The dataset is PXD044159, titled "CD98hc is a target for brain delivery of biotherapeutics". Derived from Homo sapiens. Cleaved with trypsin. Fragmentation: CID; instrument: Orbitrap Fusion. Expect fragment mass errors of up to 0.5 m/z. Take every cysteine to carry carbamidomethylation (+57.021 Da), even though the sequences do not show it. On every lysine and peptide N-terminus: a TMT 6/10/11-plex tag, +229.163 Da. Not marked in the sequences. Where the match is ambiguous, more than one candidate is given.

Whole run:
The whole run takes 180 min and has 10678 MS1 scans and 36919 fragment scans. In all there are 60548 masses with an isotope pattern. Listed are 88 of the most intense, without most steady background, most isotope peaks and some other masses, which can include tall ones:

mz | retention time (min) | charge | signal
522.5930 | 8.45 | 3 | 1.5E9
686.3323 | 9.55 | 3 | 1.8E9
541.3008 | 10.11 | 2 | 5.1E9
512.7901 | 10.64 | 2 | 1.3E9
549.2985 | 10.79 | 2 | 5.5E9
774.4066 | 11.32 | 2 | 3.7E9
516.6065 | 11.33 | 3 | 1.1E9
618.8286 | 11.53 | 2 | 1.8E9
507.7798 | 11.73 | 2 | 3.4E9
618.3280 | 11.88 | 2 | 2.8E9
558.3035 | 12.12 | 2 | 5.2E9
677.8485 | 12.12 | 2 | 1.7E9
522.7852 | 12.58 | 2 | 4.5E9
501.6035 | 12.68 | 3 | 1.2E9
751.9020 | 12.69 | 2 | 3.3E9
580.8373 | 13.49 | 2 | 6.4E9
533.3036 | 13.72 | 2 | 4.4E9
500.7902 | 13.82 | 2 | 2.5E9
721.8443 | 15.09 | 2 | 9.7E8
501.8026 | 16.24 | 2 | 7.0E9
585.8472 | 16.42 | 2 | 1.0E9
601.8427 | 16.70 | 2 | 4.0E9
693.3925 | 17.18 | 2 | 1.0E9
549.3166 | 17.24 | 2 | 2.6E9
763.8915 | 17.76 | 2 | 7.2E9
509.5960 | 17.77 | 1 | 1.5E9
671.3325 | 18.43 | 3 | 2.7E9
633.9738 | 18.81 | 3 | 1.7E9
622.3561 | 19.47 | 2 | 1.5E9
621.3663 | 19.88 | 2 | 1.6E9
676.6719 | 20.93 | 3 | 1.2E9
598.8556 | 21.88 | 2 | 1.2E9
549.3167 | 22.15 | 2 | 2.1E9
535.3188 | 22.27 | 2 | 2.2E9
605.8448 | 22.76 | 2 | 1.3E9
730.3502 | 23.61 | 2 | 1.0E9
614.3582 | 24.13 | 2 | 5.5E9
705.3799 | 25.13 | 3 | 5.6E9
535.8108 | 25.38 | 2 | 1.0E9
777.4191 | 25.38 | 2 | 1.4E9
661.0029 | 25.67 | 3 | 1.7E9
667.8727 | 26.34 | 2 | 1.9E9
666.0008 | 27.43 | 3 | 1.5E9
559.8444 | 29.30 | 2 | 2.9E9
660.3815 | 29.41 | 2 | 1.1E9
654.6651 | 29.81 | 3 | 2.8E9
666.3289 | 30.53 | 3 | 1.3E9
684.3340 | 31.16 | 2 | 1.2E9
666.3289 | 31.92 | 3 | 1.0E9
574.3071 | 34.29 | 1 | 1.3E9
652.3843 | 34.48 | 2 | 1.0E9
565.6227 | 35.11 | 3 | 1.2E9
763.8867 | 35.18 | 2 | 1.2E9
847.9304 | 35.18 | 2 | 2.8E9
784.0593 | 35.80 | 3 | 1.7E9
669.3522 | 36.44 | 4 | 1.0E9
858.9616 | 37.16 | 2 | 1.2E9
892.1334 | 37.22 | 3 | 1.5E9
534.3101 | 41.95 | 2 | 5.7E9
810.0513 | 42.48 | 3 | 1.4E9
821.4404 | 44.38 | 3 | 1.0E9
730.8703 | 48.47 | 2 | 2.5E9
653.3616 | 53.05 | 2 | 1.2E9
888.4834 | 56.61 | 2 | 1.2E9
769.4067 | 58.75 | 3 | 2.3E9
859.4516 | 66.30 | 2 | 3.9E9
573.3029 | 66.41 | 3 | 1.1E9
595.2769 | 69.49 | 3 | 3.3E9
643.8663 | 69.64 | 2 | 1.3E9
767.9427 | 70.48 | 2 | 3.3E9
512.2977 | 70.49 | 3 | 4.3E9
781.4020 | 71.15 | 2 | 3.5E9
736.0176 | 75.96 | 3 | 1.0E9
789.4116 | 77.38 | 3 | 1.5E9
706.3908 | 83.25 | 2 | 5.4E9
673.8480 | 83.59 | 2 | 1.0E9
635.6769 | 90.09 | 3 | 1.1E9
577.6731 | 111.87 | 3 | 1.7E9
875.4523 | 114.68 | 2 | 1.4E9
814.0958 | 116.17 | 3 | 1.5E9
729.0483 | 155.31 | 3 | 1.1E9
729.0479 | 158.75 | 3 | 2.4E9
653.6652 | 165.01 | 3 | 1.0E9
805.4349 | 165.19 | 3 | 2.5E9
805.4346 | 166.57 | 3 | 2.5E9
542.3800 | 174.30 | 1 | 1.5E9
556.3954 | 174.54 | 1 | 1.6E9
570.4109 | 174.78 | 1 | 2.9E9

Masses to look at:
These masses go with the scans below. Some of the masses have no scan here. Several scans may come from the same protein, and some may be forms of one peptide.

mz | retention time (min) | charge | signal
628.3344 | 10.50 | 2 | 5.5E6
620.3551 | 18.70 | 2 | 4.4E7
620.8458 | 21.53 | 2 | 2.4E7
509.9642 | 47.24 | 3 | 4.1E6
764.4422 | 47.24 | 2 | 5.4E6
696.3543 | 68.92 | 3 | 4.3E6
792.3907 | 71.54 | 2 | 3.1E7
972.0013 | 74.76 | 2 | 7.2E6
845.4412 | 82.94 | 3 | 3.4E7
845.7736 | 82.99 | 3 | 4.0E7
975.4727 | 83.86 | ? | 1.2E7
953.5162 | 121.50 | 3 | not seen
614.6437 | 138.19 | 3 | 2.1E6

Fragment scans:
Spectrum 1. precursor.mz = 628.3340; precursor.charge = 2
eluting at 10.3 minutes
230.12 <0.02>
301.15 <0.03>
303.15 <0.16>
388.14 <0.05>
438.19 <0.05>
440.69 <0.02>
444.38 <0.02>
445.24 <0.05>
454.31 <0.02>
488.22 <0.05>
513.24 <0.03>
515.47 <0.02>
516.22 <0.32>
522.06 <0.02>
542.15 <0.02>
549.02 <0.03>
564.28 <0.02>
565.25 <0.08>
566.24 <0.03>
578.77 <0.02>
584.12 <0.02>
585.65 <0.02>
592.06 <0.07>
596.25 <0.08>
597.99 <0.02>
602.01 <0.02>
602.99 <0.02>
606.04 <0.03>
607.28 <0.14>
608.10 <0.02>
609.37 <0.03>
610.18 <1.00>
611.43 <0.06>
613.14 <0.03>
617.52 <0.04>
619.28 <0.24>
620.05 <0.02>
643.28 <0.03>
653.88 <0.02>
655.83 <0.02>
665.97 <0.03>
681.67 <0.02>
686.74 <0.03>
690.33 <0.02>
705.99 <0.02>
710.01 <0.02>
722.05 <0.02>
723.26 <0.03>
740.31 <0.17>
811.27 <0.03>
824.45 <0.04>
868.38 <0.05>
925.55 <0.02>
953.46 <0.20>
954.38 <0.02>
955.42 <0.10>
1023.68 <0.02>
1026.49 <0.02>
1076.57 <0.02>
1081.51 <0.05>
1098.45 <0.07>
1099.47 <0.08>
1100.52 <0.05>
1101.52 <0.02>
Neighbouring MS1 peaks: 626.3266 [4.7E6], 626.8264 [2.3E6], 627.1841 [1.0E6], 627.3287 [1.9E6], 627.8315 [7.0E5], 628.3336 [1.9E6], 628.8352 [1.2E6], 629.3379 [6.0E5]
Call: ASGAPPGGQ[+0.9840]QR (probable)
Source protein: Synapsin-1 (SYN1, P17600)
Annotation: {"b1+": 301.15, "y2+": 303.15, "b2+": 388.14, "b3+": 445.24, "a4+": 488.22, "b4+": 516.22, "precursor-H2O++": 619.28, "y6+": 643.28, "y7-NH3+": 723.26, "y7+": 740.31, "y8+": 811.27, "b8+": 824.45, "y9+": 868.38, "b9+": 953.46, "b9+ iso1": 954.38, "y10+": 955.42, "b10+": 1081.51}

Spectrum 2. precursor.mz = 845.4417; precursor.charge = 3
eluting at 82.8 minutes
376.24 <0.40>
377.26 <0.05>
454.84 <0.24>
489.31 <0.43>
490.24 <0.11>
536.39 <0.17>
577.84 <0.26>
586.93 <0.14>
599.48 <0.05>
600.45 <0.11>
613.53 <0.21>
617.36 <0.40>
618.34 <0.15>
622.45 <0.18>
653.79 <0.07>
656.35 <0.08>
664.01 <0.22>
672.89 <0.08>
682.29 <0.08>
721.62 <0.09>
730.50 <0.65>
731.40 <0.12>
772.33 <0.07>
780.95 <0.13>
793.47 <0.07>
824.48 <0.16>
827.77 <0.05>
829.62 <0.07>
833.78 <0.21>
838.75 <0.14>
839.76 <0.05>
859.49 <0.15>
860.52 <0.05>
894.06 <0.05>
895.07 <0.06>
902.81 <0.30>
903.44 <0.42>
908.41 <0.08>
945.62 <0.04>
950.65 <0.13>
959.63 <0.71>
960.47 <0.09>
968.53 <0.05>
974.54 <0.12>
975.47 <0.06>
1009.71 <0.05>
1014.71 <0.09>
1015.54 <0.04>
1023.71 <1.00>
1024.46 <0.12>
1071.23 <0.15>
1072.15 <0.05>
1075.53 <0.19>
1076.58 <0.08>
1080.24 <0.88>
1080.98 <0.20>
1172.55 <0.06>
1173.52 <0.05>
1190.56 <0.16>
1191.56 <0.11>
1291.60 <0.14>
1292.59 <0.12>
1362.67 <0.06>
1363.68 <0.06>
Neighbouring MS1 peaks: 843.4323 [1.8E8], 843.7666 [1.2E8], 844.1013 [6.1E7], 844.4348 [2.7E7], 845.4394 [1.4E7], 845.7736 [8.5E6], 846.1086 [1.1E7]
Call: VQAQHDYTATDTDELQLK (secure)
Source protein: Myc box-dependent-interacting protein 1 (BIN1, O00499)
Annotation: {"y1+": 376.24, "y1+ iso1": 377.26, "b6++": 454.84, "y2+": 489.31, "y2+ iso1": 490.24, "b7++": 536.39, "b8++": 586.93, "y3+": 617.36, "y3+ iso1": 618.34, "b9++": 622.45, "b4+": 656.35, "b10++ or y10-H2O++": 672.89, "y10++": 682.29, "y4+": 730.50, "y4+ iso1": 731.40, "b12++": 780.95, "b5+": 793.47, "y5+": 859.49, "y5+ iso1": 860.52, "b14++": 902.81, "b6+": 908.41, "b15++": 959.63, "y6+": 974.54, "y6+ iso1": 975.47, "b16++": 1023.71, "y7+": 1075.53, "y7+ iso1": 1076.58, "b17++": 1080.24, "y8+": 1190.56, "y8+ iso1": 1191.56, "y9+": 1291.60, "y9+ iso1": 1292.59, "y10+": 1362.67, "y10+ iso1": 1363.68}

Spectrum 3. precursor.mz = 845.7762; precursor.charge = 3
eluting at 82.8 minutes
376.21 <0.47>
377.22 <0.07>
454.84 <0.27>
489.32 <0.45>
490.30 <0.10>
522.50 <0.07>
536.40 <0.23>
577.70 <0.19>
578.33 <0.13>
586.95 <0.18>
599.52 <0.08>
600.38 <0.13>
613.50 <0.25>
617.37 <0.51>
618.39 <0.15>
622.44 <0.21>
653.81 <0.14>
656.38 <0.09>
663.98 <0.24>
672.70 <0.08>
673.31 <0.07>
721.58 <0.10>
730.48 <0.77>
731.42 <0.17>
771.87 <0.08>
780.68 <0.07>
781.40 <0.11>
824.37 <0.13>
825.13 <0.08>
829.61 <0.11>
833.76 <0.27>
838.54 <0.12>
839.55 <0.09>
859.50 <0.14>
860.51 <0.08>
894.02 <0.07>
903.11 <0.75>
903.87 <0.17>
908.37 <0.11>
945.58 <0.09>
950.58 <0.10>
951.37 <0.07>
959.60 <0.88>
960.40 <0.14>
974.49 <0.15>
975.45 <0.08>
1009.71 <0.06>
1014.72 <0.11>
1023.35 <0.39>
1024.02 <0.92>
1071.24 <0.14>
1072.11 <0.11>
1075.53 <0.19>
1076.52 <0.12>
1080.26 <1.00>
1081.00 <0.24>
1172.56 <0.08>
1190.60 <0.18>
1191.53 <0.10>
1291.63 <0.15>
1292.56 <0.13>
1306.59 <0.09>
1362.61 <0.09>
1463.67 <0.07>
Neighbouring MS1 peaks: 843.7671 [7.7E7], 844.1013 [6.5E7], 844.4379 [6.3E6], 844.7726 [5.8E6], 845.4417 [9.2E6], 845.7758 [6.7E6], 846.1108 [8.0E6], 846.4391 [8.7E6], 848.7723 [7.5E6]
Call: VQAQHDYTATDTDELQLK with an M+1 precursor (probable)
Source protein: Myc box-dependent-interacting protein 1 (BIN1, O00499)
Annotation: {"y1+": 376.21, "y1+ iso1": 377.22, "b6++": 454.84, "y2+": 489.32, "y2+ iso1": 490.30, "b7++": 536.40, "b8++": 586.95, "y3-NH3+": 600.38, "b9-H2O++": 613.50, "y3+": 617.37, "y3+ iso1": 618.39, "b9++": 622.44, "b4+": 656.38, "y4+": 730.48, "y4+ iso1": 731.42, "b12-H2O++": 771.87, "b12++": 780.68, "b13++": 838.54, "y5+": 859.50, "y5+ iso1": 860.51, "b14-H2O++": 894.02, "b14++": 903.11, "b6+": 908.37, "b15-H2O++": 950.58, "b15++": 959.60, "y6+": 974.49, "y6+ iso1": 975.45, "b16++": 1023.35, "y7+": 1075.53, "y7+ iso1": 1076.52, "b17++": 1080.26, "y8+": 1190.60, "y8+ iso1": 1191.53, "y9+": 1291.63, "y9+ iso1": 1292.56, "y10+": 1362.61, "y11+": 1463.67}

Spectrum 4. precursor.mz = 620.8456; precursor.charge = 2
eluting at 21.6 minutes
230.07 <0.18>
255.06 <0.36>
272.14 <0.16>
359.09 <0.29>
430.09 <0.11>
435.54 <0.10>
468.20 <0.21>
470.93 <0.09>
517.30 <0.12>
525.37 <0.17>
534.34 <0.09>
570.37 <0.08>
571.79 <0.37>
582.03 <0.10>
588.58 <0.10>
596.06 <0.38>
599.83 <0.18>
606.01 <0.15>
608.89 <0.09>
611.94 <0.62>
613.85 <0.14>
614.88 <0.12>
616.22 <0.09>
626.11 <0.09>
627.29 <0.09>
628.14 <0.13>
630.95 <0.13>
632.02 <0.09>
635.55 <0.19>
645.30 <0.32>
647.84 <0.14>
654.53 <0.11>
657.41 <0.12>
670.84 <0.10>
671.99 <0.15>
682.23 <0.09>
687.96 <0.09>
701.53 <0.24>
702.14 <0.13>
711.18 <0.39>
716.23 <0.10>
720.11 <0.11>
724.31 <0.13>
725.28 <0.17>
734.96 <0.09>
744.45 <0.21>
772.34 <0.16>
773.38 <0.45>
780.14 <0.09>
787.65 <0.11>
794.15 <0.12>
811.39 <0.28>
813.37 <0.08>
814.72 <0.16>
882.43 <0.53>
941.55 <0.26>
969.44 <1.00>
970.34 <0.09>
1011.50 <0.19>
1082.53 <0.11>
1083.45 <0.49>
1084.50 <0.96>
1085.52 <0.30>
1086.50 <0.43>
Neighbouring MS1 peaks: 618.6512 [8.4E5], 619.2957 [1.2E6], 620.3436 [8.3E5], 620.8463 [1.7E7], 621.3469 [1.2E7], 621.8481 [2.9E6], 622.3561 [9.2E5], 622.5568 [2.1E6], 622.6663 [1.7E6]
Call: Q[+0.9840]ASQAGPVPR (secure)
Source protein: Synapsin-1 (SYN1, P17600)
Annotation: {"y2-NH3+": 255.06, "y2+": 272.14, "b1+": 359.09, "b2+": 430.09, "y4+": 468.20, "b3+": 517.30, "y5+": 525.37, "precursor-H2O++": 611.94, "b4+": 645.30, "b5+": 716.23, "y7+": 724.31, "b6+": 773.38, "y8+": 811.39, "y9+": 882.43, "b8+": 969.44, "b8+ iso1": 970.34}

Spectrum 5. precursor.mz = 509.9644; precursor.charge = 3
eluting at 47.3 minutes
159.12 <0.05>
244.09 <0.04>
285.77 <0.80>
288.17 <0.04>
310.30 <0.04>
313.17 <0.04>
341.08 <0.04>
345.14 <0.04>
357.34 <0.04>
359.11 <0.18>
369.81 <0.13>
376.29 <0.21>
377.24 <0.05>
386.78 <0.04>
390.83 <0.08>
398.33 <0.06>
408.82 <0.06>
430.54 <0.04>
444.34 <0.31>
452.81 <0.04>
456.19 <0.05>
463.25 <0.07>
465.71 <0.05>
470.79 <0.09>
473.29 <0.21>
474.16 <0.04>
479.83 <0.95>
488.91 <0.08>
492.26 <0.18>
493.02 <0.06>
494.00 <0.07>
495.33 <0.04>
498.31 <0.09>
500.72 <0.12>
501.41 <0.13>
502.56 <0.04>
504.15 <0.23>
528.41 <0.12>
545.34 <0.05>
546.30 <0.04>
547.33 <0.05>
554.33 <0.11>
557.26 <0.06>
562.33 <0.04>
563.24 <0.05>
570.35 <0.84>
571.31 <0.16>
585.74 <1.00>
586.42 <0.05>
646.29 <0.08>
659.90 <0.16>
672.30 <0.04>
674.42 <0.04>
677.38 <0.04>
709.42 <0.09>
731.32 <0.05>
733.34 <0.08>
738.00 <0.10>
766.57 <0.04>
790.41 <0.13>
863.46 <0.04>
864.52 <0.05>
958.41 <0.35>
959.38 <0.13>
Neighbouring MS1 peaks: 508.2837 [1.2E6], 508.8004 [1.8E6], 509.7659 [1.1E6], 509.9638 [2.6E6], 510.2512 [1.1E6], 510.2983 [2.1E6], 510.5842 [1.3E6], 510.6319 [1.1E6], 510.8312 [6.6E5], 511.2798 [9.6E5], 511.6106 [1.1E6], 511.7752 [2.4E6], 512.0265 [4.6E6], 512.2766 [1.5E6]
Call: Q[+0.9840]TSVSGPAPPK (secure)
Source protein: Synapsin-1 (SYN1, P17600)
Annotation: {"y3++": 285.77, "b1+": 359.11, "y5++": 369.81, "y1+": 376.29, "y1+ iso1": 377.24, "y6++": 398.33, "b7++": 444.34, "b8-H2O++": 470.79, "y2+": 473.29, "y2+ iso1": 474.16, "b8++": 479.83, "precursor-H2O+++": 504.15, "b9++": 528.41, "b3+": 547.33, "y3+": 570.35, "y3+ iso1": 571.31, "y10++": 585.74, "b4+": 646.29, "b5+": 733.34, "b6+": 790.41, "y7-H2O+": 864.52, "b8+": 958.41, "b8+ iso1": 959.38}

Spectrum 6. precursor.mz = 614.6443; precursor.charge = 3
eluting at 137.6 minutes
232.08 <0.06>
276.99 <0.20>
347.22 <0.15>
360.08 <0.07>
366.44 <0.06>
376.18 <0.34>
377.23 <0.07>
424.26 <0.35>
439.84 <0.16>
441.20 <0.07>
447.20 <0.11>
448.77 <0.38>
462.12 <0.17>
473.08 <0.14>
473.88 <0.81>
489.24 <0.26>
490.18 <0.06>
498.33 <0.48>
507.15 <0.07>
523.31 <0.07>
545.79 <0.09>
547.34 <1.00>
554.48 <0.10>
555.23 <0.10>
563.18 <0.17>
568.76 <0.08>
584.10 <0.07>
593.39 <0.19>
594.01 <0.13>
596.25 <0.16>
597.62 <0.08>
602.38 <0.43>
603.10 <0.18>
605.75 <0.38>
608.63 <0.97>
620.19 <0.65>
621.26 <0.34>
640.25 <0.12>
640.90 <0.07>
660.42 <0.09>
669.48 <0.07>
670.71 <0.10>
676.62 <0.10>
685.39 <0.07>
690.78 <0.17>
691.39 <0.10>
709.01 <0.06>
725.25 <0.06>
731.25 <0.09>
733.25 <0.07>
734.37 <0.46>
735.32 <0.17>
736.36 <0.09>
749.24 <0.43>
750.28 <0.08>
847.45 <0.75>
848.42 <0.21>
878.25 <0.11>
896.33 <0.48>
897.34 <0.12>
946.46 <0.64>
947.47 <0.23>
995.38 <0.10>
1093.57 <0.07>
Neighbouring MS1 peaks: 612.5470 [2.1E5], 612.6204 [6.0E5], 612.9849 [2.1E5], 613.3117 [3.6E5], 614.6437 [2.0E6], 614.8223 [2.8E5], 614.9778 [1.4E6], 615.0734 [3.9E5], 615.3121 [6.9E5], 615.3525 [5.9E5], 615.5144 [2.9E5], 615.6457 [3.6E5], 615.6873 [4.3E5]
Call: DYLLLVM[+15.9949]EGTDDGR (secure)
Source protein: Adipocyte plasma membrane-associated protein (APMAP, Q9HDC9)
Annotation: {"y2+": 232.08, "y3+": 347.22, "y8++": 448.77, "y4+": 462.12, "b6++": 473.88, "y9-H2O++": 489.24, "y9++": 498.33, "y10-H2O++": 545.79, "b7++": 547.34, "y10++": 555.23, "y5+": 563.18, "a3+": 593.39, "precursor-H2O+++": 608.63, "y6+": 620.19, "b9++": 640.25, "b10++": 690.78, "y7-H2O+": 731.25, "b4+": 734.37, "b4+ iso1": 735.32, "y7+": 749.24, "y7+ iso1": 750.28, "b5+": 847.45, "b5+ iso1": 848.42, "y8-H2O+": 878.25, "y8+": 896.33, "y8+ iso1": 897.34, "b6+": 946.46, "b6+ iso1": 947.47, "y9+": 995.38, "b7+": 1093.57}

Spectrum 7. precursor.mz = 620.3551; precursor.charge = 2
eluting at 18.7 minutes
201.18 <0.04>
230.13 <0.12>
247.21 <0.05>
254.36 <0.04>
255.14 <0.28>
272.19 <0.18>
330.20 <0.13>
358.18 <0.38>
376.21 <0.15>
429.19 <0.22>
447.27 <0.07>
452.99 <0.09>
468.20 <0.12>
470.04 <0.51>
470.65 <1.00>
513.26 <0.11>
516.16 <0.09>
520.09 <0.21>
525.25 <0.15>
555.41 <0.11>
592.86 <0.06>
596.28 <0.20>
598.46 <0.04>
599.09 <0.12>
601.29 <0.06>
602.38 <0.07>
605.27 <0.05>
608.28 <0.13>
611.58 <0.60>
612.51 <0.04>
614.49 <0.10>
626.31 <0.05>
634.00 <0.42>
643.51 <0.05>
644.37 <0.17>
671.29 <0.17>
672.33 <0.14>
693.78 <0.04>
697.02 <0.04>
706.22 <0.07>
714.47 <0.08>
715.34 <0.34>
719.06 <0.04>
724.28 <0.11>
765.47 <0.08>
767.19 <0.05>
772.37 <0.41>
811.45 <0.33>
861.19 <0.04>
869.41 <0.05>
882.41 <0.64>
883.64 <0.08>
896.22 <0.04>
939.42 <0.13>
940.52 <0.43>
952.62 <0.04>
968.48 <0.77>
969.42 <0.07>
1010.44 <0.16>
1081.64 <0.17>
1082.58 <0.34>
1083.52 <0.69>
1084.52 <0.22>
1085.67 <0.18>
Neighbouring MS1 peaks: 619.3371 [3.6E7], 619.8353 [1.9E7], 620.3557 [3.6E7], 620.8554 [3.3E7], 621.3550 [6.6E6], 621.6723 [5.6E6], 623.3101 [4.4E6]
Relative to scan 4, this peptide measures about 0.98 Da lighter. Recurring here: that scan's y2+, y4+, y5+, y7+, y8+ and y9+.
Call: QASQAGPVPR (secure)
Source protein: Synapsin-1 (SYN1, P17600)
Annotation: {"y2-NH3+": 255.14, "y2+": 272.19, "a1+": 330.20, "b1+": 358.18, "b2+": 429.19, "y4+": 468.20, "b3+": 516.16, "y5+": 525.25, "y6+": 596.28, "precursor-H2O++": 611.58, "b4-H2O+": 626.31, "b4+": 644.37, "b5+": 715.34, "y7+": 724.28, "b6+": 772.37, "y8+": 811.45, "b7+": 869.41, "y9+": 882.41, "b8+": 968.48, "b8+ iso1": 969.42}

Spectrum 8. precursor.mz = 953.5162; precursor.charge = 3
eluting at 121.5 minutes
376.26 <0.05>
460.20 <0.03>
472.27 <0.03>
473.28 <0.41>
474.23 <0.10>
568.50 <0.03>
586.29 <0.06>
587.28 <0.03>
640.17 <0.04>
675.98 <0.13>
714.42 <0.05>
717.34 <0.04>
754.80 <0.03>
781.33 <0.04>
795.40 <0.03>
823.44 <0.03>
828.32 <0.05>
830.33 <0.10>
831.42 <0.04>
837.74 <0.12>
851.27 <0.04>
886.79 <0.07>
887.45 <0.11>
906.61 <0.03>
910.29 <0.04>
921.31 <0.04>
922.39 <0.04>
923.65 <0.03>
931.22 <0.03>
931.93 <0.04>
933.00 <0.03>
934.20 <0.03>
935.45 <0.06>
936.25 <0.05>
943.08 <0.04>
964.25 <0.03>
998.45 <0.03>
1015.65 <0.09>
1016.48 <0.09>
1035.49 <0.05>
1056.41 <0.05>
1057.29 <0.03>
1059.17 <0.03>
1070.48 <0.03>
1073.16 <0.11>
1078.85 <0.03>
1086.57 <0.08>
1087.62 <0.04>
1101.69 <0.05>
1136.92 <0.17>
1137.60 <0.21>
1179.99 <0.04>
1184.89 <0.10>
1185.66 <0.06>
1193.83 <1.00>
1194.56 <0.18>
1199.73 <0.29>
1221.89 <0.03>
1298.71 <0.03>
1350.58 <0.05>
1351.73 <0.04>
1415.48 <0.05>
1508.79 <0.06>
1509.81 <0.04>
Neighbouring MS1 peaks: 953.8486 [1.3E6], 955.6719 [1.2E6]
Call: DDGEALPAHSGAPLLVEENGAIPK (secure)
Source protein: Carboxy-terminal domain RNA polymerase II polypeptide A small phosphatase 1 (CTDSP1, Q9GZU7)
Annotation: {"y1+": 376.26, "b2+": 460.20, "y2+": 473.28, "y2+ iso1": 474.23, "y3+": 586.29, "y3+ iso1": 587.28, "b12++": 675.98, "y5+": 714.42, "b5+": 717.34, "y12++": 754.80, "b6+": 830.33, "b6+ iso1": 831.42, "b15++": 837.74, "b16++": 887.45, "b8+": 998.45, "b19++": 1073.16, "y8+": 1086.57, "y8+ iso1": 1087.62, "b20++": 1101.69, "b21++": 1136.92, "b22-H2O++ or b22-NH3++": 1184.89, "b22++": 1193.83, "a10+": 1194.56, "y10+": 1298.71, "b12+": 1350.58, "b12+ iso1": 1351.73, "y12+": 1508.79, "y12+ iso1": 1509.81}

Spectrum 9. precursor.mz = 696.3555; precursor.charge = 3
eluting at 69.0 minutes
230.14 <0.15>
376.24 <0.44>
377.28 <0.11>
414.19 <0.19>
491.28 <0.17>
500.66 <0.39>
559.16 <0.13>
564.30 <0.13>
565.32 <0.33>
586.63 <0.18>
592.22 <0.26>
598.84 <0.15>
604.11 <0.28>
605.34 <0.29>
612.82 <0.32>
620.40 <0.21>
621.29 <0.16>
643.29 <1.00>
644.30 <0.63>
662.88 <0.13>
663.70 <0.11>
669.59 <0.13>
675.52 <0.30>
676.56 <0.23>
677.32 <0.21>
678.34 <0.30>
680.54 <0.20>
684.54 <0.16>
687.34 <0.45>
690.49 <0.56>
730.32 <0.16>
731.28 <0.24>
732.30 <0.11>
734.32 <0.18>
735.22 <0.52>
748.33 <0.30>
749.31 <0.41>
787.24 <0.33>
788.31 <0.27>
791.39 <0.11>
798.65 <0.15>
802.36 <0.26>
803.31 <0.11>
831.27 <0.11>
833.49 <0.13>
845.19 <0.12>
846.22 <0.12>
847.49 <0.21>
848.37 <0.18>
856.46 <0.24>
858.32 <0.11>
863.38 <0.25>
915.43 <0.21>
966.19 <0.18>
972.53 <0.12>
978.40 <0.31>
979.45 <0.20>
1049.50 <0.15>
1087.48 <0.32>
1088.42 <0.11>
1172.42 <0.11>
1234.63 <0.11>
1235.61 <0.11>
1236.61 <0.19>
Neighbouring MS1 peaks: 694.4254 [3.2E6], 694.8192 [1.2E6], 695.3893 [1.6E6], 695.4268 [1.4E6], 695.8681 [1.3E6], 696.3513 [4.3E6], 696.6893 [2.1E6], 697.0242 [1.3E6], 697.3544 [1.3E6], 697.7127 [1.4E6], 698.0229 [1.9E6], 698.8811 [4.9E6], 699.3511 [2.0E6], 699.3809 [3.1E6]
Call: GSSMPLIGDHQDEDK (secure)
Source protein: Synapsin-1 (SYN1, P17600)
Annotation: {"y1+": 376.24, "y1+ iso1": 377.28, "y2+": 491.28, "y6++": 500.66, "y8++": 586.63, "b4+": 592.22, "b10++": 612.82, "y3+": 620.40, "y9++": 643.29, "precursor-H2O+++": 690.49, "b12++": 734.32, "y4+": 735.22, "y11++": 748.33, "b6+": 802.36, "b6+ iso1": 803.31, "b14-H2O++": 847.49, "b14++": 856.46, "y5+": 863.38, "b7+": 915.43, "b8+": 972.53, "b9+": 1087.48, "b9+ iso1": 1088.42, "y8+": 1172.42}

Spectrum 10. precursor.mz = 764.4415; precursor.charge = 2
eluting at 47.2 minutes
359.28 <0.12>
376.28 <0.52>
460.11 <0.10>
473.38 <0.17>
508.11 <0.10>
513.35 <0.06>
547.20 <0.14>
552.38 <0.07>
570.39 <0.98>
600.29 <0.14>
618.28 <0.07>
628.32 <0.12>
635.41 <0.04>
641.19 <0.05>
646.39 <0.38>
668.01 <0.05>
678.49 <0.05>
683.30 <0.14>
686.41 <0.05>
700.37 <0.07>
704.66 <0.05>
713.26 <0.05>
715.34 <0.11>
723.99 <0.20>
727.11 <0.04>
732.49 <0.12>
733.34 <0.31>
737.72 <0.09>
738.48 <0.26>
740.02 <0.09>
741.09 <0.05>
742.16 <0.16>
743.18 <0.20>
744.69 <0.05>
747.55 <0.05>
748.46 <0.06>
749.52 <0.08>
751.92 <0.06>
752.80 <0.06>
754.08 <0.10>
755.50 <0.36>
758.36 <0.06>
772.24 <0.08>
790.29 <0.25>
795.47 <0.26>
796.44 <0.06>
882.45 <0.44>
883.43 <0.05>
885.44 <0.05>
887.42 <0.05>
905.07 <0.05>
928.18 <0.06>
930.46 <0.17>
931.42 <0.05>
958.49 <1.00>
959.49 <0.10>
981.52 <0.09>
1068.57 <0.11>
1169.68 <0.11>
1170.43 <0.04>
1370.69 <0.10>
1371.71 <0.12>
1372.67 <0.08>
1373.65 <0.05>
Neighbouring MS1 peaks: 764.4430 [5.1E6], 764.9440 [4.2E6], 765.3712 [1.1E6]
The same neutral mass as scan 5, in a different charge state and at about the same time. Shared peaks include that scan's b3+, b4+, b5+, b6+, b8+, y1+, y2+ and y3+.
Call: Q[+0.9840]TSVSGPAPPK (secure)
Source protein: Synapsin-1 (SYN1, P17600)
Annotation: {"b1+ or y1-NH3+": 359.28, "y1+": 376.28, "b2+": 460.11, "y2+": 473.38, "b3+": 547.20, "y3-H2O+": 552.38, "y3+": 570.39, "a4+": 618.28, "b4-H2O+": 628.32, "b4+": 646.39, "b5-H2O+": 715.34, "b5+": 733.34, "y5+": 738.48, "precursor-H2O++": 755.50, "b6+": 790.29, "y6+": 795.47, "y6+ iso1": 796.44, "y7+": 882.45, "y7+ iso1": 883.43, "b7+": 887.42, "a8+": 930.46, "b8+": 958.49, "b8+ iso1": 959.49, "y8+": 981.52, "y9+": 1068.57, "y10+": 1169.68}

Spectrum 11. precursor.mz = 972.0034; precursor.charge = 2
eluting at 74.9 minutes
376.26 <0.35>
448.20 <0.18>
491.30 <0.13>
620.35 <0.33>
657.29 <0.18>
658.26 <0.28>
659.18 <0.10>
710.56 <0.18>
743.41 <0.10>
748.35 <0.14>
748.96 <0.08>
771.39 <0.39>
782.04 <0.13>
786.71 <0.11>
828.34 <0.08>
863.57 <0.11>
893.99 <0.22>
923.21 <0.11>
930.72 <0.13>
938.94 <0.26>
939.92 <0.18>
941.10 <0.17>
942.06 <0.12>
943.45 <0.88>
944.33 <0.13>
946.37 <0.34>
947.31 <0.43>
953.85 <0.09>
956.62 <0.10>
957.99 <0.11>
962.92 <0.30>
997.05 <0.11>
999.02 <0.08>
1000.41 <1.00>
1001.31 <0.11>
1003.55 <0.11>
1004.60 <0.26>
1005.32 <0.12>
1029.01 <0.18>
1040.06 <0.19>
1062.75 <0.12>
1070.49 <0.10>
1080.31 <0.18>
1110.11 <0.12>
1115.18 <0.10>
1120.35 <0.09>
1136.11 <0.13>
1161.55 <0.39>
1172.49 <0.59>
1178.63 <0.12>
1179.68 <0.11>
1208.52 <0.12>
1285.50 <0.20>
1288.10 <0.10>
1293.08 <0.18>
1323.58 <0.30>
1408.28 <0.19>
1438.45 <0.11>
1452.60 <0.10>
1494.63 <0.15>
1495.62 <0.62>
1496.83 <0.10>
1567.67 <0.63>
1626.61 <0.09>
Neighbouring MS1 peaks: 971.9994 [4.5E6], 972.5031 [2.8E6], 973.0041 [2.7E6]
Against scan 9, this peptide measures about 144.05 Da lighter. Shared peaks include scan 9's y1+, y2+, y3+, y8+ and y11++. Moved by the same mass: scan 9's b4+ to 448.20 (b2+ here), b6+ to 658.26 (b4+ here), b7+ to 771.39 (b5+ here), b8+ to 828.34 (b6+ here), b9+ to 943.45 (b7+ here).
Call: SMPLIGDHQDEDK (secure)
Source protein: Synapsin-1 (SYN1, P17600)
Annotation: {"y1+": 376.26, "b2+": 448.20, "y2+": 491.30, "y3+": 620.35, "b4+": 658.26, "b4+ iso1": 659.18, "a5+": 743.41, "y11++": 748.35, "b5+": 771.39, "b6+": 828.34, "b7+": 943.45, "b7+ iso1": 944.33, "precursor-H2O++": 962.92, "y6+": 1000.41, "y6+ iso1": 1001.31, "y8+": 1172.49, "b9+": 1208.52, "y9+": 1285.50, "b10+": 1323.58, "b11+": 1452.60, "y11+": 1495.62, "b12+": 1567.67, "y12+": 1626.61}

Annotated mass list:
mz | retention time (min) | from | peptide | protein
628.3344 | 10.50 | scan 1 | ASGAPPGGQ[+0.9840]QR | SYN1
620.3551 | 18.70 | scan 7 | QASQAGPVPR | SYN1
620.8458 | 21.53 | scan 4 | Q[+0.9840]ASQAGPVPR | SYN1
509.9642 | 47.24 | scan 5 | Q[+0.9840]TSVSGPAPPK | SYN1
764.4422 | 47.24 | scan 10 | Q[+0.9840]TSVSGPAPPK | SYN1
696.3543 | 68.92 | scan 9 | GSSMPLIGDHQDEDK | SYN1
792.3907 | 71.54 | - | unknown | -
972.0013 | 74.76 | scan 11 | SMPLIGDHQDEDK | SYN1
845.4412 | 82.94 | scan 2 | VQAQHDYTATDTDELQLK | BIN1
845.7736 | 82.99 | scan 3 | VQAQHDYTATDTDELQLK with an M+1 precursor | BIN1
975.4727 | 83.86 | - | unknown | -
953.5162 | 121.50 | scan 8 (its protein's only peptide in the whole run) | DDGEALPAHSGAPLLVEENGAIPK | CTDSP1 (rests on one peptide)
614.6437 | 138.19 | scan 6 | DYLLLVM[+15.9949]EGTDDGR | APMAP

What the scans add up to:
- Scans 1, 4, 5, 7, 9, 10 and 11: 5 peptides of Synapsin-1 (SYN1, P17600). These scans cover residues 389-403, 566-587 and 603-612 of its 705 residues.